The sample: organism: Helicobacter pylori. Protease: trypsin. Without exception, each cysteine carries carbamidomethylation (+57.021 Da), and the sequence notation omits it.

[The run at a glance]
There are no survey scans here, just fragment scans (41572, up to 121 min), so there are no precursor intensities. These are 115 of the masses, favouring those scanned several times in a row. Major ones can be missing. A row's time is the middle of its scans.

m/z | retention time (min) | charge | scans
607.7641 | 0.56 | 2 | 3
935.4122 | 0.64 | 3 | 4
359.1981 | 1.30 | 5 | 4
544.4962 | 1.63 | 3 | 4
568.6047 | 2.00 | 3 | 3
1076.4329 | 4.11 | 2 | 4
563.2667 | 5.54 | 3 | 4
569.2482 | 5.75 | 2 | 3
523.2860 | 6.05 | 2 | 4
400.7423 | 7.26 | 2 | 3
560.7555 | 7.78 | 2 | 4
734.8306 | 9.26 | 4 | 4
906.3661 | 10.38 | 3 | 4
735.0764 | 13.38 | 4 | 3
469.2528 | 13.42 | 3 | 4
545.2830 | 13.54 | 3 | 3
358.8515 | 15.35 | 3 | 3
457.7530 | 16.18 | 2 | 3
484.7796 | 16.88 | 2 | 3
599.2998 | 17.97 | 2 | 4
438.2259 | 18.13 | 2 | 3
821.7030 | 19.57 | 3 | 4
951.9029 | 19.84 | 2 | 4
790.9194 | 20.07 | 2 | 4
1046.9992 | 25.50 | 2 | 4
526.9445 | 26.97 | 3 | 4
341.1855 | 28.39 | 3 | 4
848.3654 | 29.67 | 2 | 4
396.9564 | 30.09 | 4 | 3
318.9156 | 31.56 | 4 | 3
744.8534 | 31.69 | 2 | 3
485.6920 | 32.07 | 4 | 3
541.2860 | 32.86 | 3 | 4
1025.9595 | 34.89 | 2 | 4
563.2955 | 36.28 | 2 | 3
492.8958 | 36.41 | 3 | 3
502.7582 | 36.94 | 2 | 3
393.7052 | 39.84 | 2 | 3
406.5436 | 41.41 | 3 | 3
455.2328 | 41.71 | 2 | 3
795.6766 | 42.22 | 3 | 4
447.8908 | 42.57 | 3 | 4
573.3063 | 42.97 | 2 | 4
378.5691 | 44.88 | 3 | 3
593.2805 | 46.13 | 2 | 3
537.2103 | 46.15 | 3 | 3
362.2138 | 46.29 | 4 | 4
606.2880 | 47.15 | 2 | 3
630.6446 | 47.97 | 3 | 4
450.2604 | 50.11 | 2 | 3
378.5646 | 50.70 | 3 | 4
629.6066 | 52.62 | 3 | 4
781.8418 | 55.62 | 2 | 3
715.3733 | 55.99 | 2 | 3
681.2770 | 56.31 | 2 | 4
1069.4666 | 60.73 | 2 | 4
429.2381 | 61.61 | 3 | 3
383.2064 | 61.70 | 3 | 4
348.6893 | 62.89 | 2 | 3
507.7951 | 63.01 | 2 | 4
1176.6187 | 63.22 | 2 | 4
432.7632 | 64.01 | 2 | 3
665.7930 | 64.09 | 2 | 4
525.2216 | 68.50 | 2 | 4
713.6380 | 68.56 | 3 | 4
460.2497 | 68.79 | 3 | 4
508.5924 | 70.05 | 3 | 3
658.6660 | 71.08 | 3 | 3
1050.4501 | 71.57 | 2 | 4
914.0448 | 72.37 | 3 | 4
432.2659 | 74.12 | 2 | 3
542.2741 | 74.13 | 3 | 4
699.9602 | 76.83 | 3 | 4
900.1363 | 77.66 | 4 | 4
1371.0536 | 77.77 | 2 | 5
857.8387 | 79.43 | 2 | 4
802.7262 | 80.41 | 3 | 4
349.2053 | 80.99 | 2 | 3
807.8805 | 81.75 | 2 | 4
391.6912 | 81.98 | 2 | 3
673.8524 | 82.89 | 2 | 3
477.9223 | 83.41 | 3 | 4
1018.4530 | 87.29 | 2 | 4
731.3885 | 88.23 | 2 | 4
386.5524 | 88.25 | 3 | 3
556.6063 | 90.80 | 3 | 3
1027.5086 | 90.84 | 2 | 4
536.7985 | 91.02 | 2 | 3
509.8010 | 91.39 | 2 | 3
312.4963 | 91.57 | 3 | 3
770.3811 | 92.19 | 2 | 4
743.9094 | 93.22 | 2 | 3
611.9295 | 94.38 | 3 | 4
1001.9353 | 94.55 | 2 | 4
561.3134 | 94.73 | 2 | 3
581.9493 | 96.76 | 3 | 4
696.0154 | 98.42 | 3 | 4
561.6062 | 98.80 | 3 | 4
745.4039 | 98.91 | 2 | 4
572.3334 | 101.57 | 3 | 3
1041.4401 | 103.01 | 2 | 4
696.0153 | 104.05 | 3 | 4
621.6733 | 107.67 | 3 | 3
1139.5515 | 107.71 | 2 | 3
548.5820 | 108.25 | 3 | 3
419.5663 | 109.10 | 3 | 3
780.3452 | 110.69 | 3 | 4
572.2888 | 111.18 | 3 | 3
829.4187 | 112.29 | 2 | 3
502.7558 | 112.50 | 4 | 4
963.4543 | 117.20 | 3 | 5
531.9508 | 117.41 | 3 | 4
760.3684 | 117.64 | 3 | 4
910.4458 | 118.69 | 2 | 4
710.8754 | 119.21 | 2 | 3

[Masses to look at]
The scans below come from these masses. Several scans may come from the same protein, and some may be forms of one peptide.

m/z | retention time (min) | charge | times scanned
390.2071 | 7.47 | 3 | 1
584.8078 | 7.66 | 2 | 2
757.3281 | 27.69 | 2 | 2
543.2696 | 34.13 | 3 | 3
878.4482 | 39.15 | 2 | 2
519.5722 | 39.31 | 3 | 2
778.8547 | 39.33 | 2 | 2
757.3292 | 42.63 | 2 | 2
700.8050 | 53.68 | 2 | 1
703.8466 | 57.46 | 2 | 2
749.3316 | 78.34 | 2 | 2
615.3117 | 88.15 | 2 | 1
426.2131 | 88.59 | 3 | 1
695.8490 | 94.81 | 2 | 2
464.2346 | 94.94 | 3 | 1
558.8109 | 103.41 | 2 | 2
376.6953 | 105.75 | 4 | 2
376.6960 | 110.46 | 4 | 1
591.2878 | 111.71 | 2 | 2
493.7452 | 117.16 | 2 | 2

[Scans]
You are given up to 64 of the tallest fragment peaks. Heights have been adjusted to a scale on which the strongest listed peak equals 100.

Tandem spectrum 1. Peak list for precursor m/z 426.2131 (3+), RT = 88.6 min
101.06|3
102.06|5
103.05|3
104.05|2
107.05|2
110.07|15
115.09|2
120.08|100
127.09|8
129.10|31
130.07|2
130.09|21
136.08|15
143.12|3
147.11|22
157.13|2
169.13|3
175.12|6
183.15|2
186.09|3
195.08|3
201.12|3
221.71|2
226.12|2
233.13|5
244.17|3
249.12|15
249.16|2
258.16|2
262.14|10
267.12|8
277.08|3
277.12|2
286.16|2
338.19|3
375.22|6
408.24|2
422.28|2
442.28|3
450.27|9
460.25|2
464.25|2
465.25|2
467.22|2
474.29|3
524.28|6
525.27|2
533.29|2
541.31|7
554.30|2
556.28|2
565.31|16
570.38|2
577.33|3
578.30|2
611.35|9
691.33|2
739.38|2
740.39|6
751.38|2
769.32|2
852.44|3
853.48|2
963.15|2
Plausible peptides:
1. FEM[+15.9949]IEHVLDK - 0.99
Protein: L-glutamate gamma-semialdehyde dehydrogenase (A0A6F8ESG6)
What each peak is:
101.06|3 "unknown"
102.06|5 "immonium E"
103.05|3 "unknown"
104.05|2 "immonium M"
107.05|2 "unknown"
110.07|15 "immonium H"
115.09|2 "unknown"
120.08|100 "immonium F"
127.09|8 "unknown"
129.10|31 "y1-H2O"
130.07|2 "unknown"
130.09|21 "y1-NH3"
136.08|15 "unknown"
143.12|3 "unknown"
147.11|22 "y1"
157.13|2 "unknown"
169.13|3 "unknown"
175.12|6 "unknown"
183.15|2 "unknown"
186.09|3 "unknown"
195.08|3 "unknown"
201.12|3 "unknown"
221.71|2 "unknown"
226.12|2 "unknown"
233.13|5 "unknown"
244.17|3 "unknown"
249.12|15 "a2"
249.16|2 "unknown"
258.16|2 "unknown"
262.14|10 "y2"
267.12|8 "unknown"
277.08|3 "int EM[+15.9949]"
277.12|2 "b2"
286.16|2 "unknown"
338.19|3 "unknown"
375.22|6 "y3"
408.24|2 "unknown"
422.28|2 "unknown"
442.28|3 "unknown"
450.27|9 "unknown"
460.25|2 "unknown"
464.25|2 "unknown"
465.25|2 "int HVLD"
467.22|2 "unknown"
474.29|3 "y4"
524.28|6 "unknown"
525.27|2 "unknown"
533.29|2 "unknown"
541.31|7 "unknown"
554.30|2 "unknown"
556.28|2 "y9-H2O²⁺"
565.31|16 "unknown"
570.38|2 "unknown"
577.33|3 "unknown"
578.30|2 "unknown"
611.35|9 "y5"
691.33|2 "unknown"
739.38|2 "unknown"
740.39|6 "y6"
751.38|2 "unknown"
769.32|2 "unknown"
852.44|3 "unknown"
853.48|2 "y7"
963.15|2 "unknown"

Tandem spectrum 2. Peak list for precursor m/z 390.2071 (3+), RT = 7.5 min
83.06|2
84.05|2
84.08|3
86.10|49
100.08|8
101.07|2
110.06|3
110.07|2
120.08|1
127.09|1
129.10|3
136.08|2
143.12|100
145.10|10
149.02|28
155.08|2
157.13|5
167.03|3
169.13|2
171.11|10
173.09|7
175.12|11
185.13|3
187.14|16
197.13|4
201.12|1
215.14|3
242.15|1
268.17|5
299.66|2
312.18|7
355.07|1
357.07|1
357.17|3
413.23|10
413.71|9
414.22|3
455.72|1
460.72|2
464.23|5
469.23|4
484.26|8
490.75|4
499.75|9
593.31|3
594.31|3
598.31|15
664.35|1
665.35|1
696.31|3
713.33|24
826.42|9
Plausible peptides:
1. GIATLDNATHR - 0.99
Protein: L-glutamate gamma-semialdehyde dehydrogenase (A0A6F8ESG6)
What each peak is:
83.06|2 "unknown"
84.05|2 "unknown"
84.08|3 "unknown"
86.10|49 "immonium L/I"
100.08|8 "unknown"
101.07|2 "unknown"
110.06|3 "unknown"
110.07|2 "immonium H"
120.08|1 "unknown"
127.09|1 "unknown"
129.10|3 "unknown"
136.08|2 "unknown"
143.12|100 "a2"
145.10|10 "int AT-CO"
149.02|28 "unknown"
155.08|2 "int AT-H2O"
157.13|5 "int IA-CO"
167.03|3 "unknown"
169.13|2 "unknown"
171.11|10 "b2"
173.09|7 "int AT"
175.12|11 "y1"
185.13|3 "int IA"
187.14|16 "int TL-CO"
197.13|4 "int TL-H2O"
201.12|1 "unknown"
215.14|3 "int TL"
242.15|1 "b3"
268.17|5 "unknown"
299.66|2 "y5²⁺"
312.18|7 "y2"
355.07|1 "unknown"
357.07|1 "unknown"
357.17|3 "y6²⁺"
413.23|10 "y3"
413.71|9 "y7²⁺"
414.22|3 "unknown"
455.72|1 "y8-NH3²⁺"
460.72|2 "unknown"
464.23|5 "y8²⁺"
469.23|4 "unknown"
484.26|8 "y4"
490.75|4 "y9-H2O²⁺"
499.75|9 "y9²⁺"
593.31|3 "unknown"
594.31|3 "unknown"
598.31|15 "y5"
664.35|1 "unknown"
665.35|1 "unknown"
696.31|3 "y6-NH3"
713.33|24 "y6"
826.42|9 "y7"

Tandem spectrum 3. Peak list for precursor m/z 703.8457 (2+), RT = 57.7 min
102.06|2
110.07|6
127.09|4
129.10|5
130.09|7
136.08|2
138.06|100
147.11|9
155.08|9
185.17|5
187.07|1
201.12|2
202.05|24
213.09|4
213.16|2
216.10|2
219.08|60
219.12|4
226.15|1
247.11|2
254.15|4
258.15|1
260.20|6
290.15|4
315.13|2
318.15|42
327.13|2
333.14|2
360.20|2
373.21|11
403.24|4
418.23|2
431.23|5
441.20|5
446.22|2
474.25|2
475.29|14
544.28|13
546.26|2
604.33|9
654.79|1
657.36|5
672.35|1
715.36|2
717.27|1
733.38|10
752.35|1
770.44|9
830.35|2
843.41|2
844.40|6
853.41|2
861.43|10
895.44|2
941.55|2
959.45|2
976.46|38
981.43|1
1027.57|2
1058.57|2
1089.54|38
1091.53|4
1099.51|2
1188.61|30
Plausible peptides:
1. AM[+15.9949]VLDQEESQLK - 0.99
Protein: L-glutamate gamma-semialdehyde dehydrogenase (A0A6F8ESG6)
What each peak is:
102.06|2 "immonium E"
110.07|6 "unknown"
127.09|4 "unknown"
129.10|5 "y1-H2O"
130.09|7 "y1-NH3"
136.08|2 "unknown"
138.06|100 "unknown"
147.11|9 "y1"
155.08|9 "b2-CH4SO"
185.17|5 "int VL-CO"
187.07|1 "unknown"
201.12|2 "unknown"
202.05|24 "unknown"
213.09|4 "unknown"
213.16|2 "int VL"
216.10|2 "int SQ"
219.08|60 "b2"
219.12|4 "int M[+15.9949]V-CO"
226.15|1 "unknown"
247.11|2 "int M[+15.9949]V"
254.15|4 "b3-CH4SO"
258.15|1 "unknown"
260.20|6 "y2"
290.15|4 "a3"
315.13|2 "unknown"
318.15|42 "b3"
327.13|2 "unknown"
333.14|2 "unknown"
360.20|2 "int M[+15.9949]VL"
373.21|11 "unknown"
403.24|4 "a4"
418.23|2 "unknown"
431.23|5 "b4"
441.20|5 "unknown"
446.22|2 "unknown"
474.25|2 "unknown"
475.29|14 "y4"
544.28|13 "unknown"
546.26|2 "b5"
604.33|9 "y5"
654.79|1 "unknown"
657.36|5 "unknown"
672.35|1 "unknown"
715.36|2 "unknown"
717.27|1 "unknown"
733.38|10 "y6"
752.35|1 "unknown"
770.44|9 "unknown"
830.35|2 "unknown"
843.41|2 "unknown"
844.40|6 "y7-NH3"
853.41|2 "unknown"
861.43|10 "y7"
895.44|2 "unknown"
941.55|2 "unknown"
959.45|2 "unknown"
976.46|38 "y8"
981.43|1 "unknown"
1027.57|2 "unknown"
1058.57|2 "unknown"
1089.54|38 "y9"
1091.53|4 "unknown"
1099.51|2 "unknown"
1188.61|30 "y10"

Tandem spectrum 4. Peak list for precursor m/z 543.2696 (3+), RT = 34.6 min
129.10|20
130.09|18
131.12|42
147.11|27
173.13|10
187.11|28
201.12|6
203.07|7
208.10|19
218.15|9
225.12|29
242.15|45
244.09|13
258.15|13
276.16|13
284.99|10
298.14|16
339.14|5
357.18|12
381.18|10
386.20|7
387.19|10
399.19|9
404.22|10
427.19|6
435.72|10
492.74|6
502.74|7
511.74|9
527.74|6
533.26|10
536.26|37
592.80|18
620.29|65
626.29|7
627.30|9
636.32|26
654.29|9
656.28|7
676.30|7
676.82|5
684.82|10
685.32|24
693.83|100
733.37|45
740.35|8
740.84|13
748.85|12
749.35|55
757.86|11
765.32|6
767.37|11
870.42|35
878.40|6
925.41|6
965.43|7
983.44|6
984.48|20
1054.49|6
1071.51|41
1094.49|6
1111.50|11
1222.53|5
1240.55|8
Plausible peptides:
1. LQDSISNHLSEQEK - 0.99
Protein: L-glutamate gamma-semialdehyde dehydrogenase (A0A6F8ESG6)
What each peak is:
129.10|20 "y1-H2O"
130.09|18 "y1-NH3"
131.12|42 "unknown"
147.11|27 "y1"
173.13|10 "int SI-CO"
187.11|28 "unknown"
201.12|6 "int SI"
203.07|7 "int DS"
208.10|19 "unknown"
218.15|9 "unknown"
225.12|29 "b2-NH3"
242.15|45 "b2"
244.09|13 "int QD"
258.15|13 "y2-H2O"
276.16|13 "y2"
284.99|10 "unknown"
298.14|16 "unknown"
339.14|5 "int SNH"
357.18|12 "b3"
381.18|10 "unknown"
386.20|7 "y3-H2O"
387.19|10 "y3-NH3"
399.19|9 "unknown"
404.22|10 "y3"
427.19|6 "b4-NH3"
435.72|10 "y7²⁺"
492.74|6 "y8²⁺"
502.74|7 "unknown"
511.74|9 "unknown"
527.74|6 "y9-NH3²⁺"
533.26|10 "y4"
536.26|37 "y9²⁺"
592.80|18 "y10²⁺"
620.29|65 "y5"
626.29|7 "unknown"
627.30|9 "b6-NH3"
636.32|26 "y11²⁺"
654.29|9 "unknown"
656.28|7 "unknown"
676.30|7 "unknown"
676.82|5 "unknown"
684.82|10 "y12-H2O²⁺"
685.32|24 "y12-NH3²⁺"
693.83|100 "y12²⁺"
733.37|45 "y6"
740.35|8 "unknown"
740.84|13 "unknown"
748.85|12 "y13-H2O²⁺"
749.35|55 "y13-NH3²⁺"
757.86|11 "y13²⁺"
765.32|6 "unknown"
767.37|11 "unknown"
870.42|35 "y7"
878.40|6 "b8-NH3"
925.41|6 "unknown"
965.43|7 "unknown"
983.44|6 "unknown"
984.48|20 "y8"
1054.49|6 "y9-NH3"
1071.51|41 "y9"
1094.49|6 "unknown"
1111.50|11 "unknown"
1222.53|5 "unknown"
1240.55|8 "unknown"

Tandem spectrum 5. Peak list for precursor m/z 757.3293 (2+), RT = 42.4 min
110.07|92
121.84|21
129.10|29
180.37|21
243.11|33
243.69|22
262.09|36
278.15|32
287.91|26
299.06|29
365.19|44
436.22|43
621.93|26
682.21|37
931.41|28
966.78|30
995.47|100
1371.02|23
Plausible peptides:
1. GANM[+15.9949]ESEETIASMK - 0.90
Protein: a variant or close relative of L-glutamate gamma-semialdehyde dehydrogenase (A0A6F8ESG6)
What each peak is:
110.07|92 "unknown"
121.84|21 "unknown"
129.10|29 "y1-H2O"
180.37|21 "unknown"
243.11|33 "b3"
243.69|22 "unknown"
262.09|36 "unknown"
278.15|32 "y2"
287.91|26 "unknown"
299.06|29 "unknown"
365.19|44 "y3"
436.22|43 "y4"
621.93|26 "unknown"
682.21|37 "unknown"
931.41|28 "unknown"
966.78|30 "unknown"
995.47|100 "y9"
1371.02|23 "unknown"

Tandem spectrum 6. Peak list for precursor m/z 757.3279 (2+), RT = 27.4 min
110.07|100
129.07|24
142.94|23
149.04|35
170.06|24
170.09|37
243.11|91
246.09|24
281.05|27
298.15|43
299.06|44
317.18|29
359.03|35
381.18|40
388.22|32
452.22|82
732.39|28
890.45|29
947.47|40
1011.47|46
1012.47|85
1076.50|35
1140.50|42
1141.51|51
Plausible peptides:
1. GANMESEETIASM[+15.9949]K - 0.90
Protein: a variant or close relative of L-glutamate gamma-semialdehyde dehydrogenase (A0A6F8ESG6)
What each peak is:
110.07|100 "unknown"
129.07|24 "b2"
142.94|23 "unknown"
149.04|35 "unknown"
170.06|24 "unknown"
170.09|37 "unknown"
243.11|91 "b3"
246.09|24 "unknown"
281.05|27 "unknown"
298.15|43 "unknown"
299.06|44 "unknown"
317.18|29 "y3-CH4SO"
359.03|35 "unknown"
381.18|40 "y3"
388.22|32 "y4-CH4SO"
452.22|82 "y4"
732.39|28 "unknown"
890.45|29 "unknown"
947.47|40 "y9-CH4SO"
1011.47|46 "y9"
1012.47|85 "unknown"
1076.50|35 "unknown"
1140.50|42 "y10"
1141.51|51 "y10 M+1"

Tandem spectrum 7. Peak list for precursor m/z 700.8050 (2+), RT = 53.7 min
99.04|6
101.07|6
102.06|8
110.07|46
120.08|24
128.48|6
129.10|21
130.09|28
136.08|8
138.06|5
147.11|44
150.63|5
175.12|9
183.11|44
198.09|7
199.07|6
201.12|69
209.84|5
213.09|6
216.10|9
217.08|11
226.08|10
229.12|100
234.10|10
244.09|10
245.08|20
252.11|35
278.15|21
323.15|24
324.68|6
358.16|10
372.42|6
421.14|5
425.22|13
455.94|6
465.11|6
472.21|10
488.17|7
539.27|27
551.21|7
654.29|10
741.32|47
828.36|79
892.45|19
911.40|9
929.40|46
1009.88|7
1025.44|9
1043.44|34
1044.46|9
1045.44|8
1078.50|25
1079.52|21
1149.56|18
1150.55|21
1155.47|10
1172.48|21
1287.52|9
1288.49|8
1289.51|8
Plausible peptides:
1. LDENTSSDNFMK - 0.99
Protein: L-glutamate gamma-semialdehyde dehydrogenase (A0A6F8ESG6)
What each peak is:
99.04|6 "unknown"
101.07|6 "unknown"
102.06|8 "immonium E"
110.07|46 "unknown"
120.08|24 "immonium F"
128.48|6 "unknown"
129.10|21 "y1-H2O"
130.09|28 "y1-NH3"
136.08|8 "unknown"
138.06|5 "unknown"
147.11|44 "y1"
150.63|5 "unknown"
175.12|9 "unknown"
183.11|44 "unknown"
198.09|7 "int NT-H2O"
199.07|6 "unknown"
201.12|69 "a2"
209.84|5 "unknown"
213.09|6 "unknown"
216.10|9 "int NT"
217.08|11 "int DE-CO"
226.08|10 "int EN-H2O"
229.12|100 "b2"
234.10|10 "unknown"
244.09|10 "int EN"
245.08|20 "int DE"
252.11|35 "unknown"
278.15|21 "y2"
323.15|24 "unknown"
324.68|6 "unknown"
358.16|10 "b3"
372.42|6 "unknown"
421.14|5 "unknown"
425.22|13 "y3"
455.94|6 "unknown"
465.11|6 "unknown"
472.21|10 "b4"
488.17|7 "unknown"
539.27|27 "y4"
551.21|7 "unknown"
654.29|10 "y5"
741.32|47 "y6"
828.36|79 "y7"
892.45|19 "unknown"
911.40|9 "y8-H2O"
929.40|46 "y8"
1009.88|7 "unknown"
1025.44|9 "y9-H2O"
1043.44|34 "y9"
1044.46|9 "unknown"
1045.44|8 "unknown"
1078.50|25 "unknown"
1079.52|21 "unknown"
1149.56|18 "unknown"
1150.55|21 "unknown"
1155.47|10 "y10-NH3"
1172.48|21 "y10"
1287.52|9 "y11"
1288.49|8 "unknown"
1289.51|8 "unknown"

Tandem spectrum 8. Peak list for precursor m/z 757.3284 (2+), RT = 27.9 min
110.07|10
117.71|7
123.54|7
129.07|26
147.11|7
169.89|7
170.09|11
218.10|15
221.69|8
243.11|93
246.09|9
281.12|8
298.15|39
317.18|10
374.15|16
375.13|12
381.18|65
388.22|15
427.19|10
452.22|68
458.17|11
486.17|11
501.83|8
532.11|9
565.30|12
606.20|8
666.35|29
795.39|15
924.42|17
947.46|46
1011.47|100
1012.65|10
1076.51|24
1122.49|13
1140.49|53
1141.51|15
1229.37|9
Same precursor as scan 6. The peaks in common include scan 6's b2, b3, y3, y4 and y9.
Plausible peptides:
1. GANMESEETIASM[+15.9949]K - 0.99
Protein: a variant or close relative of L-glutamate gamma-semialdehyde dehydrogenase (A0A6F8ESG6)
What each peak is:
110.07|10 "unknown"
117.71|7 "unknown"
123.54|7 "unknown"
129.07|26 "b2"
147.11|7 "y1"
169.89|7 "unknown"
170.09|11 "unknown"
218.10|15 "int NM-CO"
221.69|8 "unknown"
243.11|93 "b3"
246.09|9 "int NM"
281.12|8 "unknown"
298.15|39 "unknown"
317.18|10 "unknown"
374.15|16 "b4"
375.13|12 "int NME"
381.18|65 "y3"
388.22|15 "y4-CH4SO"
427.19|10 "unknown"
452.22|68 "y4"
458.17|11 "unknown"
486.17|11 "b5-NH3"
501.83|8 "unknown"
532.11|9 "unknown"
565.30|12 "y5"
606.20|8 "unknown"
666.35|29 "y6"
795.39|15 "y7"
924.42|17 "y8"
947.46|46 "y9-CH4SO"
1011.47|100 "y9"
1012.65|10 "unknown"
1076.51|24 "y10-CH4SO"
1122.49|13 "y10-H2O"
1140.49|53 "unknown"
1141.51|15 "unknown"
1229.37|9 "unknown"

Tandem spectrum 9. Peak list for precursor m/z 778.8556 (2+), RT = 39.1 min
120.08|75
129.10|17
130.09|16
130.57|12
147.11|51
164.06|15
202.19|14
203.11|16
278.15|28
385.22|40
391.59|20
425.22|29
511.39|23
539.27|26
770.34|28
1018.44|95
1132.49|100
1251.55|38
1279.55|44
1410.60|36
Against scan 7, this peptide measures about 156.10 Da heavier. Recurring here: scan 7's y1, y2, y3 and y4. Shifted by that mass: that scan's b2 to 385.22 (b3 here).
Plausible peptides:
1. RLDENTSSDNFMK - 0.90
Protein: L-glutamate gamma-semialdehyde dehydrogenase (A0A6F8ESG6)
What each peak is:
120.08|75 "immonium F"
129.10|17 "y1-H2O"
130.09|16 "y1-NH3"
130.57|12 "unknown"
147.11|51 "y1"
164.06|15 "unknown"
202.19|14 "unknown"
203.11|16 "unknown"
278.15|28 "y2"
385.22|40 "b3"
391.59|20 "unknown"
425.22|29 "y3"
511.39|23 "unknown"
539.27|26 "y4"
770.34|28 "precursor-NH3²⁺"
1018.44|95 "b9"
1132.49|100 "b10"
1251.55|38 "unknown"
1279.55|44 "b11"
1410.60|36 "b12"

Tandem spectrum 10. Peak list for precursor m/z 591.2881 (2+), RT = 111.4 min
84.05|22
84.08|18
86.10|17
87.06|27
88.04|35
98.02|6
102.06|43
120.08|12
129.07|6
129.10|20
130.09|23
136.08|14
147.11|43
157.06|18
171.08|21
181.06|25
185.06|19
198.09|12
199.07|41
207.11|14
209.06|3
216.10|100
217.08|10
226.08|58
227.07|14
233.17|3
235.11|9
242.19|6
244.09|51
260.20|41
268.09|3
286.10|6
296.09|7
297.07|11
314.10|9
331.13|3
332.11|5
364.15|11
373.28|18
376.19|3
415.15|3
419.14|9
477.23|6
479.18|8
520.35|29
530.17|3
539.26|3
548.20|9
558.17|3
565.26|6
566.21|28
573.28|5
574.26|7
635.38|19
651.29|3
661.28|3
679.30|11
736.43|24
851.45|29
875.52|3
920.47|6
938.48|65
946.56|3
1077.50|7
Plausible peptides:
1. NESDTDFILK - 0.99
Protein: L-glutamate gamma-semialdehyde dehydrogenase (A0A6F8ESG6)
What each peak is:
84.05|22 "immonium E-H2O"
84.08|18 "immonium K-NH3"
86.10|17 "immonium L/I"
87.06|27 "a1"
88.04|35 "immonium D"
98.02|6 "unknown"
102.06|43 "immonium E"
120.08|12 "immonium F"
129.07|6 "unknown"
129.10|20 "y1-H2O"
130.09|23 "y1-NH3"
136.08|14 "unknown"
147.11|43 "y1"
157.06|18 "unknown"
171.08|21 "unknown"
181.06|25 "unknown"
185.06|19 "unknown"
198.09|12 "unknown"
199.07|41 "int ES-H2O"
207.11|14 "unknown"
209.06|3 "unknown"
216.10|100 "a2"
217.08|10 "int ES"
226.08|58 "b2-H2O"
227.07|14 "b2-NH3"
233.17|3 "unknown"
235.11|9 "unknown"
242.19|6 "y2-H2O"
244.09|51 "b2"
260.20|41 "y2"
268.09|3 "unknown"
286.10|6 "unknown"
296.09|7 "unknown"
297.07|11 "unknown"
314.10|9 "b3-NH3"
331.13|3 "b3"
332.11|5 "int ESD"
364.15|11 "int TDF"
373.28|18 "y3"
376.19|3 "int DFI"
415.15|3 "unknown"
419.14|9 "int SDTD"
477.23|6 "int TDFI"
479.18|8 "int DTDF"
520.35|29 "y4"
530.17|3 "b5-NH3"
539.26|3 "unknown"
548.20|9 "unknown"
558.17|3 "unknown"
565.26|6 "unknown"
566.21|28 "unknown"
573.28|5 "unknown"
574.26|7 "unknown"
635.38|19 "y5"
651.29|3 "unknown"
661.28|3 "unknown"
679.30|11 "unknown"
736.43|24 "y6"
851.45|29 "y7"
875.52|3 "unknown"
920.47|6 "y8-H2O"
938.48|65 "y8"
946.56|3 "unknown"
1077.50|7 "unknown"

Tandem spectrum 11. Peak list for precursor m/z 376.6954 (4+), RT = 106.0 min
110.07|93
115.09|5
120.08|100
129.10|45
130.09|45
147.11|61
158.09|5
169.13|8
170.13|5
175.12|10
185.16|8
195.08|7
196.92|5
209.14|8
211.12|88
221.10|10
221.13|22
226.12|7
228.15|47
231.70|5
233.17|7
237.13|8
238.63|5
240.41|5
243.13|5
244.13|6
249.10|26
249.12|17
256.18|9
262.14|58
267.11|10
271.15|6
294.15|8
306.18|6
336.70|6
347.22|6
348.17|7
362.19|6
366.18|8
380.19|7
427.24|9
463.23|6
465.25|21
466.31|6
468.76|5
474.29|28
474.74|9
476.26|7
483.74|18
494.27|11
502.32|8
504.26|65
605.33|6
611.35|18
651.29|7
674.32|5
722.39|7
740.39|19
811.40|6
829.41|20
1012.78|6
Against scan 1, the neutral mass is about 227.14 Da heavier. Shared peaks include scan 1's y1, y2, y4, y5 and y6. Shifted by that mass: scan 1's b2 to 504.26 (b4 here).
Plausible peptides:
1. ARFEM[+15.9949]IEHVLDK - 0.99
Protein: L-glutamate gamma-semialdehyde dehydrogenase (A0A6F8ESG6)
What each peak is:
110.07|93 "immonium H"
115.09|5 "unknown"
120.08|100 "immonium F"
129.10|45 "y1-H2O"
130.09|45 "y1-NH3"
147.11|61 "y1"
158.09|5 "unknown"
169.13|8 "unknown"
170.13|5 "unknown"
175.12|10 "unknown"
185.16|8 "unknown"
195.08|7 "unknown"
196.92|5 "unknown"
209.14|8 "int HV-CO"
211.12|88 "b2-NH3"
221.10|10 "unknown"
221.13|22 "unknown"
226.12|7 "unknown"
228.15|47 "b2"
231.70|5 "unknown"
233.17|7 "unknown"
237.13|8 "int HV"
238.63|5 "unknown"
240.41|5 "unknown"
243.13|5 "int IE"
244.13|6 "y2-H2O"
249.10|26 "unknown"
249.12|17 "unknown"
256.18|9 "unknown"
262.14|58 "y2"
267.11|10 "unknown"
271.15|6 "unknown"
294.15|8 "unknown"
306.18|6 "y5²⁺"
336.70|6 "unknown"
347.22|6 "a3"
348.17|7 "int EHV-H2O"
362.19|6 "unknown"
366.18|8 "int EHV"
380.19|7 "int IEH"
427.24|9 "y7²⁺"
463.23|6 "unknown"
465.25|21 "int HVLD"
466.31|6 "unknown"
468.76|5 "unknown"
474.29|28 "y4"
474.74|9 "unknown"
476.26|7 "a4"
483.74|18 "unknown"
494.27|11 "unknown"
502.32|8 "unknown"
504.26|65 "b4"
605.33|6 "unknown"
611.35|18 "y5"
651.29|7 "b5"
674.32|5 "unknown"
722.39|7 "y6-H2O"
740.39|19 "y6"
811.40|6 "unknown"
829.41|20 "unknown"
1012.78|6 "unknown"

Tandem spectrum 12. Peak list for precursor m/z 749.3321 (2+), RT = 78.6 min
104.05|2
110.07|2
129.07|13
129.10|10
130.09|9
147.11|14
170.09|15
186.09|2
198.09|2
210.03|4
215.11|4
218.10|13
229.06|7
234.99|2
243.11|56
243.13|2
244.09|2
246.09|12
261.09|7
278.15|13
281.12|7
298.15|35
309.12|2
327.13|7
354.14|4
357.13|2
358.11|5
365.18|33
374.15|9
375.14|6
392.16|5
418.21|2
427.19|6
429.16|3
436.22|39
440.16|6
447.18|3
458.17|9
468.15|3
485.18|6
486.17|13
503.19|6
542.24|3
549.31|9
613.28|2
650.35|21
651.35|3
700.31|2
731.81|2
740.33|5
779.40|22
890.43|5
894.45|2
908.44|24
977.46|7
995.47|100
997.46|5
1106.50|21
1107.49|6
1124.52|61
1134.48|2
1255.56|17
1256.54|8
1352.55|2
Relative to scan 6, the neutral mass is about 15.99 Da lighter. The peaks in common include scan 6's b2 and b3. Shifted by that mass: scan 6's y3 to 365.18, y4 to 436.22, y9 to 995.47, y10 to 1124.52.
Plausible peptides:
1. GANMESEETIASMK - 0.99
Protein: a variant or close relative of L-glutamate gamma-semialdehyde dehydrogenase (A0A6F8ESG6)
What each peak is:
104.05|2 "immonium M"
110.07|2 "unknown"
129.07|13 "b2"
129.10|10 "y1-H2O"
130.09|9 "y1-NH3"
147.11|14 "y1"
170.09|15 "unknown"
186.09|2 "int AN"
198.09|2 "unknown"
210.03|4 "unknown"
215.11|4 "a3"
218.10|13 "int NM-CO"
229.06|7 "unknown"
234.99|2 "unknown"
243.11|56 "b3"
243.13|2 "unknown"
244.09|2 "unknown"
246.09|12 "int NM"
261.09|7 "int ME"
278.15|13 "y2"
281.12|7 "unknown"
298.15|35 "unknown"
309.12|2 "unknown"
327.13|7 "unknown"
354.14|4 "unknown"
357.13|2 "b4-NH3"
358.11|5 "unknown"
365.18|33 "y3"
374.15|9 "b4"
375.14|6 "int NME"
392.16|5 "unknown"
418.21|2 "y4-H2O"
427.19|6 "unknown"
429.16|3 "unknown"
436.22|39 "y4"
440.16|6 "unknown"
447.18|3 "unknown"
458.17|9 "unknown"
468.15|3 "unknown"
485.18|6 "b5-H2O"
486.17|13 "b5-NH3"
503.19|6 "b5"
542.24|3 "unknown"
549.31|9 "y5"
613.28|2 "unknown"
650.35|21 "y6"
651.35|3 "unknown"
700.31|2 "unknown"
731.81|2 "unknown"
740.33|5 "precursor-H2O²⁺"
779.40|22 "y7"
890.43|5 "y8-H2O"
894.45|2 "unknown"
908.44|24 "y8"
977.46|7 "y9-H2O"
995.47|100 "y9"
997.46|5 "unknown"
1106.50|21 "y10-H2O"
1107.49|6 "y10-NH3"
1124.52|61 "y10"
1134.48|2 "unknown"
1255.56|17 "y11"
1256.54|8 "unknown"
1352.55|2 "unknown"

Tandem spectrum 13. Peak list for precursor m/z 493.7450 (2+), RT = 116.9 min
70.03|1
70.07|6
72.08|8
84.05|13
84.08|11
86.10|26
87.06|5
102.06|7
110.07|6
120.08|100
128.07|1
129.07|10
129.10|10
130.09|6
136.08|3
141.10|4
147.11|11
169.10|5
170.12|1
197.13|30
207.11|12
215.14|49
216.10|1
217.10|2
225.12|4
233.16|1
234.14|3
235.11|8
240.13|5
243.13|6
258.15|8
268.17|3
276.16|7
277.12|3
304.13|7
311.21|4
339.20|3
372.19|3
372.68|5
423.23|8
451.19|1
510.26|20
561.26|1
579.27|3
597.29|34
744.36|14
Plausible peptides:
1. EIFSSFEK - 0.99
Protein: L-glutamate gamma-semialdehyde dehydrogenase (A0A6F8ESG6)
What each peak is:
70.03|1 "unknown"
70.07|6 "unknown"
72.08|8 "unknown"
84.05|13 "immonium E-H2O"
84.08|11 "immonium K-NH3"
86.10|26 "immonium L/I"
87.06|5 "unknown"
102.06|7 "a1"
110.07|6 "unknown"
120.08|100 "immonium F"
128.07|1 "unknown"
129.07|10 "unknown"
129.10|10 "y1-H2O"
130.09|6 "y1-NH3"
136.08|3 "unknown"
141.10|4 "unknown"
147.11|11 "y1"
169.10|5 "unknown"
170.12|1 "unknown"
197.13|30 "unknown"
207.11|12 "int FS-CO"
215.14|49 "a2"
216.10|1 "unknown"
217.10|2 "int FS-H2O"
225.12|4 "b2-H2O"
233.16|1 "unknown"
234.14|3 "unknown"
235.11|8 "int FS"
240.13|5 "unknown"
243.13|6 "b2"
258.15|8 "y2-H2O"
268.17|3 "unknown"
276.16|7 "y2"
277.12|3 "int FE"
304.13|7 "unknown"
311.21|4 "unknown"
339.20|3 "unknown"
372.19|3 "b3-H2O"
372.68|5 "y6²⁺"
423.23|8 "y3"
451.19|1 "unknown"
510.26|20 "y4"
561.26|1 "unknown"
579.27|3 "y5-H2O"
597.29|34 "y5"
744.36|14 "y6"

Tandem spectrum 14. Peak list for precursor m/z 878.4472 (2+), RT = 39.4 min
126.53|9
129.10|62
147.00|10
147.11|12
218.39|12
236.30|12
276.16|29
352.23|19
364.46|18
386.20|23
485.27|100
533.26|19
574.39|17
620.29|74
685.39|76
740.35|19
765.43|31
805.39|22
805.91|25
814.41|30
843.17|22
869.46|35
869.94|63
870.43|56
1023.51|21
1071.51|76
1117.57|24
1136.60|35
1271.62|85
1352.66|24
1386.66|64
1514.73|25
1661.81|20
Compared with scan 4, the neutral mass is about 128.09 Da heavier. Shared peaks include that scan's y1, y2, y4, y5, y7 and y9. Moved by the same mass: scan 4's b3 to 485.27 (b4 here).
Plausible peptides:
1. KLQDSISNHLSEQEK - 0.99
Protein: L-glutamate gamma-semialdehyde dehydrogenase (A0A6F8ESG6)
What each peak is:
126.53|9 "unknown"
129.10|62 "y1-H2O"
147.00|10 "unknown"
147.11|12 "y1"
218.39|12 "unknown"
236.30|12 "unknown"
276.16|29 "y2"
352.23|19 "b3-H2O"
364.46|18 "unknown"
386.20|23 "y3-H2O"
485.27|100 "b4"
533.26|19 "y4"
574.39|17 "unknown"
620.29|74 "y5"
685.39|76 "b6"
740.35|19 "unknown"
765.43|31 "unknown"
805.39|22 "b14²⁺"
805.91|25 "unknown"
814.41|30 "y14²⁺"
843.17|22 "unknown"
869.46|35 "precursor-H2O²⁺"
869.94|63 "precursor-NH3²⁺"
870.43|56 "y7"
1023.51|21 "b9"
1071.51|76 "y9"
1117.57|24 "unknown"
1136.60|35 "b10"
1271.62|85 "y11"
1352.66|24 "b12"
1386.66|64 "y12"
1514.73|25 "y13"
1661.81|20 "unknown"

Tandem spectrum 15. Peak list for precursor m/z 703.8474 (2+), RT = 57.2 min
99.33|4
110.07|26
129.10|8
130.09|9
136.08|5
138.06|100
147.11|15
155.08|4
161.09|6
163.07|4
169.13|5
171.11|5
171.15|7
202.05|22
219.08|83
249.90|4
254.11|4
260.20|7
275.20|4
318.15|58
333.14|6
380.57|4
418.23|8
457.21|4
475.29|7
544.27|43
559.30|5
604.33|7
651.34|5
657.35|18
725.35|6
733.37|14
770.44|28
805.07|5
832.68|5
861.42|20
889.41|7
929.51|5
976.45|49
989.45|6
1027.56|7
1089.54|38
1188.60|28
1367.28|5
Same precursor as scan 3. Recurring here: scan 3's y2, y4, y5, y6, y7, y8, y9 and y10.
Plausible peptides:
1. AM[+15.9949]VLDQEESQLK - 0.99
Protein: L-glutamate gamma-semialdehyde dehydrogenase (A0A6F8ESG6)
What each peak is:
99.33|4 "unknown"
110.07|26 "unknown"
129.10|8 "y1-H2O"
130.09|9 "y1-NH3"
136.08|5 "unknown"
138.06|100 "unknown"
147.11|15 "y1"
155.08|4 "b2-CH4SO"
161.09|6 "unknown"
163.07|4 "unknown"
169.13|5 "unknown"
171.11|5 "unknown"
171.15|7 "unknown"
202.05|22 "unknown"
219.08|83 "b2"
249.90|4 "unknown"
254.11|4 "unknown"
260.20|7 "y2"
275.20|4 "unknown"
318.15|58 "b3"
333.14|6 "unknown"
380.57|4 "unknown"
418.23|8 "unknown"
457.21|4 "unknown"
475.29|7 "y4"
544.27|43 "unknown"
559.30|5 "unknown"
604.33|7 "y5"
651.34|5 "unknown"
657.35|18 "unknown"
725.35|6 "unknown"
733.37|14 "y6"
770.44|28 "unknown"
805.07|5 "unknown"
832.68|5 "unknown"
861.42|20 "y7"
889.41|7 "unknown"
929.51|5 "unknown"
976.45|49 "y8"
989.45|6 "unknown"
1027.56|7 "unknown"
1089.54|38 "y9"
1188.60|28 "y10"
1367.28|5 "unknown"

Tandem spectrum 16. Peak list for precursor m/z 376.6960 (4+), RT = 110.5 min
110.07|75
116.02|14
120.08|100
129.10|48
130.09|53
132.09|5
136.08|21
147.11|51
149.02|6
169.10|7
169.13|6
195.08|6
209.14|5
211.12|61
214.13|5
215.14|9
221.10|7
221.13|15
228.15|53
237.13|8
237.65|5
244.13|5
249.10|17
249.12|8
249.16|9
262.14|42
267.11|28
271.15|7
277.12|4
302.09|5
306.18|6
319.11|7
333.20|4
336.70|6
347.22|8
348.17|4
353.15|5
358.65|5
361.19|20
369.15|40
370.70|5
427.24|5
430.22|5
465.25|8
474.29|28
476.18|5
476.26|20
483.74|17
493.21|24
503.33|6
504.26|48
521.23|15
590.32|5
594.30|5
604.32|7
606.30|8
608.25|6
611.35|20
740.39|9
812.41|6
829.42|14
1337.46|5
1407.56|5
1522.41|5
The same precursor as scan 11, but 4 min later. Shared peaks include that scan's b4, y1, y2, y4, y5, y5²⁺, y6 and y7²⁺.
Plausible peptides:
1. ARFEM[+15.9949]IEHVLDK - 0.99
Protein: L-glutamate gamma-semialdehyde dehydrogenase (A0A6F8ESG6)
What each peak is:
110.07|75 "immonium H"
116.02|14 "unknown"
120.08|100 "immonium F"
129.10|48 "y1-H2O"
130.09|53 "y1-NH3"
132.09|5 "unknown"
136.08|21 "unknown"
147.11|51 "y1"
149.02|6 "unknown"
169.10|7 "unknown"
169.13|6 "unknown"
195.08|6 "unknown"
209.14|5 "int HV-CO"
211.12|61 "b2-NH3"
214.13|5 "unknown"
215.14|9 "unknown"
221.10|7 "unknown"
221.13|15 "unknown"
228.15|53 "b2"
237.13|8 "int HV"
237.65|5 "y4²⁺"
244.13|5 "y2-H2O"
249.10|17 "unknown"
249.12|8 "int FE-CO"
249.16|9 "unknown"
262.14|42 "y2"
267.11|28 "unknown"
271.15|7 "unknown"
277.12|4 "int FE"
302.09|5 "unknown"
306.18|6 "y5²⁺"
319.11|7 "unknown"
333.20|4 "unknown"
336.70|6 "unknown"
347.22|8 "a3"
348.17|4 "unknown"
353.15|5 "unknown"
358.65|5 "unknown"
361.19|20 "unknown"
369.15|40 "unknown"
370.70|5 "y6²⁺"
427.24|5 "y7²⁺"
430.22|5 "unknown"
465.25|8 "int HVLD"
474.29|28 "y4"
476.18|5 "unknown"
476.26|20 "a4"
483.74|17 "unknown"
493.21|24 "unknown"
503.33|6 "unknown"
504.26|48 "b4"
521.23|15 "unknown"
590.32|5 "unknown"
594.30|5 "unknown"
604.32|7 "unknown"
606.30|8 "unknown"
608.25|6 "unknown"
611.35|20 "y5"
740.39|9 "y6"
812.41|6 "unknown"
829.42|14 "b7-CH4SO"
1337.46|5 "unknown"
1407.56|5 "unknown"
1522.41|5 "unknown"

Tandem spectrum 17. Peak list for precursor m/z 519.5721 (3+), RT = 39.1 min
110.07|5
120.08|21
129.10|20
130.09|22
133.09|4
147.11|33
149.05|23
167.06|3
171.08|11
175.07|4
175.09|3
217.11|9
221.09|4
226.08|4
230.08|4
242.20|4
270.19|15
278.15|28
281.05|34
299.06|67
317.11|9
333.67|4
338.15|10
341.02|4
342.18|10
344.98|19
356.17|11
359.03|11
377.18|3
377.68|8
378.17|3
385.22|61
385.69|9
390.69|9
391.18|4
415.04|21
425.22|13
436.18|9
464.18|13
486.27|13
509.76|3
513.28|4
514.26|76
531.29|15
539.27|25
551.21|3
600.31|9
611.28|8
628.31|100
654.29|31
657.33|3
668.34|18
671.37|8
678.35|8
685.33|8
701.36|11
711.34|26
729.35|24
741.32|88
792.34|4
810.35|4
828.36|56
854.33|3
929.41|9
Same neutral mass as scan 9, in a different charge state and at about the same time. Shared peaks include that scan's b3, y1, y2, y3 and y4.
Plausible peptides:
1. RLDENTSSDNFMK - 0.99
Protein: L-glutamate gamma-semialdehyde dehydrogenase (A0A6F8ESG6)
What each peak is:
110.07|5 "unknown"
120.08|21 "immonium F"
129.10|20 "y1-H2O"
130.09|22 "y1-NH3"
133.09|4 "unknown"
147.11|33 "y1"
149.05|23 "unknown"
167.06|3 "unknown"
171.08|11 "unknown"
175.07|4 "int SS"
175.09|3 "unknown"
217.11|9 "unknown"
221.09|4 "unknown"
226.08|4 "unknown"
230.08|4 "int DN"
242.20|4 "a2"
270.19|15 "b2"
278.15|28 "y2"
281.05|34 "unknown"
299.06|67 "unknown"
317.11|9 "int SDN"
333.67|4 "unknown"
338.15|10 "unknown"
341.02|4 "unknown"
342.18|10 "unknown"
344.98|19 "unknown"
356.17|11 "b6-H2O²⁺"
359.03|11 "unknown"
377.18|3 "unknown"
377.68|8 "unknown"
378.17|3 "unknown"
385.22|61 "b3"
385.69|9 "unknown"
390.69|9 "unknown"
391.18|4 "unknown"
415.04|21 "unknown"
425.22|13 "y3"
436.18|9 "unknown"
464.18|13 "int SDNF"
486.27|13 "a4"
509.76|3 "unknown"
513.28|4 "unknown"
514.26|76 "b4"
531.29|15 "unknown"
539.27|25 "y4"
551.21|3 "unknown"
600.31|9 "a5"
611.28|8 "b5-NH3"
628.31|100 "b5"
654.29|31 "y5"
657.33|3 "unknown"
668.34|18 "unknown"
671.37|8 "unknown"
678.35|8 "unknown"
685.33|8 "unknown"
701.36|11 "a6"
711.34|26 "b6-H2O"
729.35|24 "b6"
741.32|88 "y6"
792.34|4 "unknown"
810.35|4 "y7-H2O"
828.36|56 "y7"
854.33|3 "unknown"
929.41|9 "y8"

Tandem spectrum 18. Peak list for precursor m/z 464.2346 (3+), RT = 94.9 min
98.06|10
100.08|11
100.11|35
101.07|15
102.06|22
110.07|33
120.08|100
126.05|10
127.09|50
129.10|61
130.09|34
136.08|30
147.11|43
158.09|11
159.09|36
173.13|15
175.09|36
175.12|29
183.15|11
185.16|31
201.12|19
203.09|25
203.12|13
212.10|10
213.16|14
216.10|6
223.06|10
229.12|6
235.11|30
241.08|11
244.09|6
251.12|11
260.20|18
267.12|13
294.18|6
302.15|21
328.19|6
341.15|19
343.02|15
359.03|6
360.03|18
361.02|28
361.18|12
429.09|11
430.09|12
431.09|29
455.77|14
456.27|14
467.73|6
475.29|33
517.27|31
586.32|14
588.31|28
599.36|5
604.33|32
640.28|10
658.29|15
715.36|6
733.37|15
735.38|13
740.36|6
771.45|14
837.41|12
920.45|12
Compared with scan 3, this peptide measures about 15.99 Da lighter. The peaks in common include scan 3's y1, y2, y4, y5 and y6. Moved by the same mass: that scan's b2 to 203.09, b3 to 302.15.
Plausible peptides:
1. AMVLDQEESQLK - 0.99
Protein: L-glutamate gamma-semialdehyde dehydrogenase (A0A6F8ESG6)
What each peak is:
98.06|10 "unknown"
100.08|11 "unknown"
100.11|35 "unknown"
101.07|15 "immonium Q"
102.06|22 "immonium E"
110.07|33 "unknown"
120.08|100 "unknown"
126.05|10 "unknown"
127.09|50 "unknown"
129.10|61 "y1-H2O"
130.09|34 "y1-NH3"
136.08|30 "unknown"
147.11|43 "y1"
158.09|11 "unknown"
159.09|36 "unknown"
173.13|15 "unknown"
175.09|36 "a2"
175.12|29 "unknown"
183.15|11 "unknown"
185.16|31 "unknown"
201.12|19 "unknown"
203.09|25 "b2"
203.12|13 "unknown"
212.10|10 "unknown"
213.16|14 "unknown"
216.10|6 "unknown"
223.06|10 "unknown"
229.12|6 "unknown"
235.11|30 "unknown"
241.08|11 "unknown"
244.09|6 "unknown"
251.12|11 "unknown"
260.20|18 "y2"
267.12|13 "unknown"
294.18|6 "unknown"
302.15|21 "b3"
328.19|6 "int VLD"
341.15|19 "unknown"
343.02|15 "unknown"
359.03|6 "unknown"
360.03|18 "unknown"
361.02|28 "unknown"
361.18|12 "unknown"
429.09|11 "unknown"
430.09|12 "unknown"
431.09|29 "unknown"
455.77|14 "unknown"
456.27|14 "unknown"
467.73|6 "unknown"
475.29|33 "y4"
517.27|31 "unknown"
586.32|14 "y5-H2O"
588.31|28 "unknown"
599.36|5 "unknown"
604.33|32 "y5"
640.28|10 "unknown"
658.29|15 "unknown"
715.36|6 "y6-H2O"
733.37|15 "y6"
735.38|13 "unknown"
740.36|6 "unknown"
771.45|14 "unknown"
837.41|12 "unknown"
920.45|12 "unknown"

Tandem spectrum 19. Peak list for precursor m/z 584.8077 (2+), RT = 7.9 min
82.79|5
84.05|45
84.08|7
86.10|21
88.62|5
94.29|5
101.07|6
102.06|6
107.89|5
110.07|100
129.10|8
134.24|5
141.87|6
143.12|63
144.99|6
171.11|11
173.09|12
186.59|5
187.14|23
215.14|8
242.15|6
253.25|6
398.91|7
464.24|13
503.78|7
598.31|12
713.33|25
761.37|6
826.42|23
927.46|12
The same neutral mass as scan 2, at another charge and at about the same time. Recurring here: that scan's b2, b3, y5, y6, y7 and y8²⁺.
Plausible peptides:
1. GIATLDNATHR - 0.99
Protein: L-glutamate gamma-semialdehyde dehydrogenase (A0A6F8ESG6)
What each peak is:
82.79|5 "unknown"
84.05|45 "unknown"
84.08|7 "unknown"
86.10|21 "immonium L/I"
88.62|5 "unknown"
94.29|5 "unknown"
101.07|6 "unknown"
102.06|6 "unknown"
107.89|5 "unknown"
110.07|100 "immonium H"
129.10|8 "unknown"
134.24|5 "unknown"
141.87|6 "unknown"
143.12|63 "a2"
144.99|6 "unknown"
171.11|11 "b2"
173.09|12 "int AT"
186.59|5 "unknown"
187.14|23 "int TL-CO"
215.14|8 "int TL"
242.15|6 "b3"
253.25|6 "unknown"
398.91|7 "unknown"
464.24|13 "y8²⁺"
503.78|7 "unknown"
598.31|12 "y5"
713.33|25 "y6"
761.37|6 "unknown"
826.42|23 "y7"
927.46|12 "y8"

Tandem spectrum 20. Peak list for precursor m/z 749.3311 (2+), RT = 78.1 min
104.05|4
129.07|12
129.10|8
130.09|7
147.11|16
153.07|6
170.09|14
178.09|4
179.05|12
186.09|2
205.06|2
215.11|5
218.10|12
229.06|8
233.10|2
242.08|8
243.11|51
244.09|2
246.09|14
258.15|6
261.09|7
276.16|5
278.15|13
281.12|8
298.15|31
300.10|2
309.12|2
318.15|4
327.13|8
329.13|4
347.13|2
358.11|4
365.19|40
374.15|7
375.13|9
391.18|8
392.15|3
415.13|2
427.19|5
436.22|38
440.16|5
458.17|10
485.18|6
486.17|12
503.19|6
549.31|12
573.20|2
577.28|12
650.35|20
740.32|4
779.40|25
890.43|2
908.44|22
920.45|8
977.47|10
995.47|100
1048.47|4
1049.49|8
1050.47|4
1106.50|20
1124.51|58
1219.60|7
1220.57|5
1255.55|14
The same precursor as scan 12. Recurring here: that scan's y4, y5, y6, y7, y8, y9, y10 and y11.
Plausible peptides:
1. GANMESEETIASMK - 0.99
Protein: a variant or close relative of L-glutamate gamma-semialdehyde dehydrogenase (A0A6F8ESG6)
What each peak is:
104.05|4 "immonium M"
129.07|12 "b2"
129.10|8 "y1-H2O"
130.09|7 "y1-NH3"
147.11|16 "y1"
153.07|6 "unknown"
170.09|14 "unknown"
178.09|4 "unknown"
179.05|12 "unknown"
186.09|2 "int AN"
205.06|2 "unknown"
215.11|5 "a3"
218.10|12 "int NM-CO"
229.06|8 "unknown"
233.10|2 "int ME-CO"
242.08|8 "unknown"
243.11|51 "b3"
244.09|2 "unknown"
246.09|14 "int NM"
258.15|6 "unknown"
261.09|7 "int ME"
276.16|5 "unknown"
278.15|13 "y2"
281.12|8 "unknown"
298.15|31 "unknown"
300.10|2 "unknown"
309.12|2 "unknown"
318.15|4 "unknown"
327.13|8 "unknown"
329.13|4 "unknown"
347.13|2 "unknown"
358.11|4 "unknown"
365.19|40 "y3"
374.15|7 "b4"
375.13|9 "int NME"
391.18|8 "unknown"
392.15|3 "unknown"
415.13|2 "unknown"
427.19|5 "unknown"
436.22|38 "y4"
440.16|5 "unknown"
458.17|10 "unknown"
485.18|6 "b5-H2O"
486.17|12 "b5-NH3"
503.19|6 "b5"
549.31|12 "y5"
573.20|2 "b6-NH3"
577.28|12 "unknown"
650.35|20 "y6"
740.32|4 "precursor-H2O²⁺"
779.40|25 "y7"
890.43|2 "y8-H2O"
908.44|22 "y8"
920.45|8 "unknown"
977.47|10 "y9-H2O"
995.47|100 "y9"
1048.47|4 "unknown"
1049.49|8 "unknown"
1050.47|4 "unknown"
1106.50|20 "y10-H2O"
1124.51|58 "y10"
1219.60|7 "unknown"
1220.57|5 "unknown"
1255.55|14 "y11"

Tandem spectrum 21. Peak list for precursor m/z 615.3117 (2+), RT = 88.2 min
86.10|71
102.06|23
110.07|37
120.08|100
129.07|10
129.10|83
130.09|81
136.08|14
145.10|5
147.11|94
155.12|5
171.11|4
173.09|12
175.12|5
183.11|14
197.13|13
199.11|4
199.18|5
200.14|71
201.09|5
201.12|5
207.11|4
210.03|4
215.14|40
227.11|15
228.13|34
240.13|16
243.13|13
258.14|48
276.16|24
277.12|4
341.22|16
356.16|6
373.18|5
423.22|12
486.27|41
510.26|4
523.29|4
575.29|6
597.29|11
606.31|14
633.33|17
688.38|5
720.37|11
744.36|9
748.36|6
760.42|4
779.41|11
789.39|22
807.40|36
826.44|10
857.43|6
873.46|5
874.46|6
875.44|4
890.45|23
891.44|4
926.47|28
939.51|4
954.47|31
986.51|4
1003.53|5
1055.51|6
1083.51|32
Against scan 13, this peptide measures about 243.13 Da heavier. Shared peaks include that scan's y1, y2, y3, y4, y5 and y6. Moved by the same mass: scan 13's b2 to 486.27 (b4 here).
Plausible peptides:
1. SREIFSSFEK - 0.99
Protein: L-glutamate gamma-semialdehyde dehydrogenase (A0A6F8ESG6)
What each peak is:
86.10|71 "immonium L/I"
102.06|23 "immonium E"
110.07|37 "unknown"
120.08|100 "immonium F"
129.07|10 "unknown"
129.10|83 "y1-H2O"
130.09|81 "y1-NH3"
136.08|14 "unknown"
145.10|5 "unknown"
147.11|94 "y1"
155.12|5 "unknown"
171.11|4 "unknown"
173.09|12 "unknown"
175.12|5 "unknown"
183.11|14 "unknown"
197.13|13 "unknown"
199.11|4 "unknown"
199.18|5 "unknown"
200.14|71 "unknown"
201.09|5 "unknown"
201.12|5 "unknown"
207.11|4 "unknown"
210.03|4 "unknown"
215.14|40 "int EI-CO"
227.11|15 "b2-NH3"
228.13|34 "unknown"
240.13|16 "unknown"
243.13|13 "int EI"
258.14|48 "y2-H2O"
276.16|24 "y2"
277.12|4 "int FE"
341.22|16 "unknown"
356.16|6 "b3-NH3"
373.18|5 "b3"
423.22|12 "y3"
486.27|41 "b4"
510.26|4 "y4"
523.29|4 "unknown"
575.29|6 "unknown"
597.29|11 "y5"
606.31|14 "precursor-H2O²⁺"
633.33|17 "b5"
688.38|5 "unknown"
720.37|11 "b6"
744.36|9 "y6"
748.36|6 "unknown"
760.42|4 "unknown"
779.41|11 "unknown"
789.39|22 "b7-H2O"
807.40|36 "b7"
826.44|10 "unknown"
857.43|6 "y7"
873.46|5 "unknown"
874.46|6 "unknown"
875.44|4 "unknown"
890.45|23 "unknown"
891.44|4 "unknown"
926.47|28 "a8"
939.51|4 "unknown"
954.47|31 "b8"
986.51|4 "unknown"
1003.53|5 "unknown"
1055.51|6 "unknown"
1083.51|32 "b9"

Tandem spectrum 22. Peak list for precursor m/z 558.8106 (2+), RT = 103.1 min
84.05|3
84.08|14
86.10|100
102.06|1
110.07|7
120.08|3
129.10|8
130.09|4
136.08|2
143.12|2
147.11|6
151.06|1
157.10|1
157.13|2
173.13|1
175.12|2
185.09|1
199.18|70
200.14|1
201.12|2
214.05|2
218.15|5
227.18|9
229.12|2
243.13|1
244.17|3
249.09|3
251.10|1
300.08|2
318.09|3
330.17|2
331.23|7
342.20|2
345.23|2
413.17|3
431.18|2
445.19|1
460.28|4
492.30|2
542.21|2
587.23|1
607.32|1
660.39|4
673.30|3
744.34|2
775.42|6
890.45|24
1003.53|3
Plausible peptides:
1. IIDDSLELAK - 0.99
Protein: L-glutamate gamma-semialdehyde dehydrogenase (A0A6F8ESG6)
What each peak is:
84.05|3 "immonium E-H2O"
84.08|14 "immonium K-NH3"
86.10|100 "immonium L/I"
102.06|1 "immonium E"
110.07|7 "unknown"
120.08|3 "unknown"
129.10|8 "y1-H2O"
130.09|4 "y1-NH3"
136.08|2 "unknown"
143.12|2 "unknown"
147.11|6 "y1"
151.06|1 "unknown"
157.10|1 "unknown"
157.13|2 "unknown"
173.13|1 "unknown"
175.12|2 "unknown"
185.09|1 "unknown"
199.18|70 "a2"
200.14|1 "y2-H2O"
201.12|2 "y2-NH3"
214.05|2 "unknown"
218.15|5 "y2"
227.18|9 "b2"
229.12|2 "int ID"
243.13|1 "int LE"
244.17|3 "unknown"
249.09|3 "unknown"
251.10|1 "unknown"
300.08|2 "int DDS-H2O"
318.09|3 "int DDS"
330.17|2 "int SLE"
331.23|7 "y3"
342.20|2 "b3"
345.23|2 "unknown"
413.17|3 "unknown"
431.18|2 "int IDDS"
445.19|1 "int DSLE"
460.28|4 "y4"
492.30|2 "unknown"
542.21|2 "unknown"
587.23|1 "unknown"
607.32|1 "unknown"
660.39|4 "y6"
673.30|3 "unknown"
744.34|2 "unknown"
775.42|6 "y7"
890.45|24 "y8"
1003.53|3 "y9"

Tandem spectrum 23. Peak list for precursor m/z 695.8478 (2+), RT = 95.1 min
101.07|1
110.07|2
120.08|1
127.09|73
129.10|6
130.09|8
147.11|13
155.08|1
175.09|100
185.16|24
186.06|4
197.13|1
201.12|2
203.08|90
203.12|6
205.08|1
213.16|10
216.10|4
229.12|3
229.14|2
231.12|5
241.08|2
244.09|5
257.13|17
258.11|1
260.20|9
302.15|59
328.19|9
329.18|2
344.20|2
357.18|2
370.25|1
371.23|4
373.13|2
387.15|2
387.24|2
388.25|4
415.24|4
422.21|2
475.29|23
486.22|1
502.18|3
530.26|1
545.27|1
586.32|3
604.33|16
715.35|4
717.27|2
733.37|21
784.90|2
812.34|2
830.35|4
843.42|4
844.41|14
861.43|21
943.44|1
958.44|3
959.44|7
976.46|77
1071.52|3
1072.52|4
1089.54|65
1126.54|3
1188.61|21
Same neutral mass as scan 18, in a different charge state and at about the same time. The peaks in common include scan 18's b2, b3, y1, y2, y4, y5 and y6.
Plausible peptides:
1. AMVLDQEESQLK - 0.99
Protein: L-glutamate gamma-semialdehyde dehydrogenase (A0A6F8ESG6)
What each peak is:
101.07|1 "immonium Q"
110.07|2 "unknown"
120.08|1 "unknown"
127.09|73 "unknown"
129.10|6 "y1-H2O"
130.09|8 "y1-NH3"
147.11|13 "y1"
155.08|1 "unknown"
175.09|100 "a2"
185.16|24 "int VL-CO"
186.06|4 "unknown"
197.13|1 "unknown"
201.12|2 "int LD-CO"
203.08|90 "b2"
203.12|6 "int MV-CO"
205.08|1 "unknown"
213.16|10 "int VL"
216.10|4 "int SQ"
229.12|3 "int LD"
229.14|2 "unknown"
231.12|5 "int MV"
241.08|2 "unknown"
244.09|5 "int DQ"
257.13|17 "unknown"
258.11|1 "int QE"
260.20|9 "y2"
302.15|59 "b3"
328.19|9 "int VLD"
329.18|2 "int SQL"
344.20|2 "int MVL"
357.18|2 "int LDQ"
370.25|1 "y3-H2O"
371.23|4 "y3-NH3"
373.13|2 "int DQE"
387.15|2 "int QEE"
387.24|2 "a4"
388.25|4 "y3"
415.24|4 "b4"
422.21|2 "y7-H2O²⁺"
475.29|23 "y4"
486.22|1 "int LDQE"
502.18|3 "int DQEE"
530.26|1 "b5"
545.27|1 "y9²⁺"
586.32|3 "y5-H2O"
604.33|16 "y5"
715.35|4 "unknown"
717.27|2 "unknown"
733.37|21 "y6"
784.90|2 "unknown"
812.34|2 "unknown"
830.35|4 "unknown"
843.42|4 "y7-H2O"
844.41|14 "y7-NH3"
861.43|21 "y7"
943.44|1 "unknown"
958.44|3 "y8-H2O"
959.44|7 "y8-NH3"
976.46|77 "y8"
1071.52|3 "unknown"
1072.52|4 "y9-NH3"
1089.54|65 "y9"
1126.54|3 "unknown"
1188.61|21 "y10"

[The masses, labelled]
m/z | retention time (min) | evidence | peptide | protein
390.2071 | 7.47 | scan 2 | GIATLDNATHR | L-glutamate gamma-semialdehyde dehydrogenase (A0A6F8ESG6)
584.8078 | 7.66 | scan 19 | GIATLDNATHR | L-glutamate gamma-semialdehyde dehydrogenase (A0A6F8ESG6)
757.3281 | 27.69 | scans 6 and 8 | GANMESEETIASM[+15.9949]K | a variant or close relative of L-glutamate gamma-semialdehyde dehydrogenase (A0A6F8ESG6)
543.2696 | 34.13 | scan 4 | LQDSISNHLSEQEK | L-glutamate gamma-semialdehyde dehydrogenase (A0A6F8ESG6)
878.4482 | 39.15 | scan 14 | KLQDSISNHLSEQEK | L-glutamate gamma-semialdehyde dehydrogenase (A0A6F8ESG6)
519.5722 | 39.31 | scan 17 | RLDENTSSDNFMK | L-glutamate gamma-semialdehyde dehydrogenase (A0A6F8ESG6)
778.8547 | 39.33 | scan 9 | RLDENTSSDNFMK | L-glutamate gamma-semialdehyde dehydrogenase (A0A6F8ESG6)
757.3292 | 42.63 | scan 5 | GANM[+15.9949]ESEETIASMK | a variant or close relative of L-glutamate gamma-semialdehyde dehydrogenase (A0A6F8ESG6)
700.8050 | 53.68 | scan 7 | LDENTSSDNFMK | L-glutamate gamma-semialdehyde dehydrogenase (A0A6F8ESG6)
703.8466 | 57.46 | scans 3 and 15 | AM[+15.9949]VLDQEESQLK | L-glutamate gamma-semialdehyde dehydrogenase (A0A6F8ESG6)
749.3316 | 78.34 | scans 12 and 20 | GANMESEETIASMK | a variant or close relative of L-glutamate gamma-semialdehyde dehydrogenase (A0A6F8ESG6)
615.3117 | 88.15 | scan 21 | SREIFSSFEK | L-glutamate gamma-semialdehyde dehydrogenase (A0A6F8ESG6)
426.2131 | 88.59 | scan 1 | FEM[+15.9949]IEHVLDK | L-glutamate gamma-semialdehyde dehydrogenase (A0A6F8ESG6)
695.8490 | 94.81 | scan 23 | AMVLDQEESQLK | L-glutamate gamma-semialdehyde dehydrogenase (A0A6F8ESG6)
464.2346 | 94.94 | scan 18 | AMVLDQEESQLK | L-glutamate gamma-semialdehyde dehydrogenase (A0A6F8ESG6)
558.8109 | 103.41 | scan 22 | IIDDSLELAK | L-glutamate gamma-semialdehyde dehydrogenase (A0A6F8ESG6)
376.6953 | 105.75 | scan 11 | ARFEM[+15.9949]IEHVLDK | L-glutamate gamma-semialdehyde dehydrogenase (A0A6F8ESG6)
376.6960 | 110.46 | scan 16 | ARFEM[+15.9949]IEHVLDK | L-glutamate gamma-semialdehyde dehydrogenase (A0A6F8ESG6)
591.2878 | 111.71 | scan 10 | NESDTDFILK | L-glutamate gamma-semialdehyde dehydrogenase (A0A6F8ESG6)
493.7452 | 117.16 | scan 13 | EIFSSFEK | L-glutamate gamma-semialdehyde dehydrogenase (A0A6F8ESG6)

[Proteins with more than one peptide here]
- Scans 1, 2, 3, 4, 5, 6, 7, 8, 9, 10, 11, 12, 13, 14, 15, 16, 17, 18, 19, 20, 21, 22 and 23: 13 peptides of L-glutamate gamma-semialdehyde dehydrogenase (A0A6F8ESG6) or of its close relatives.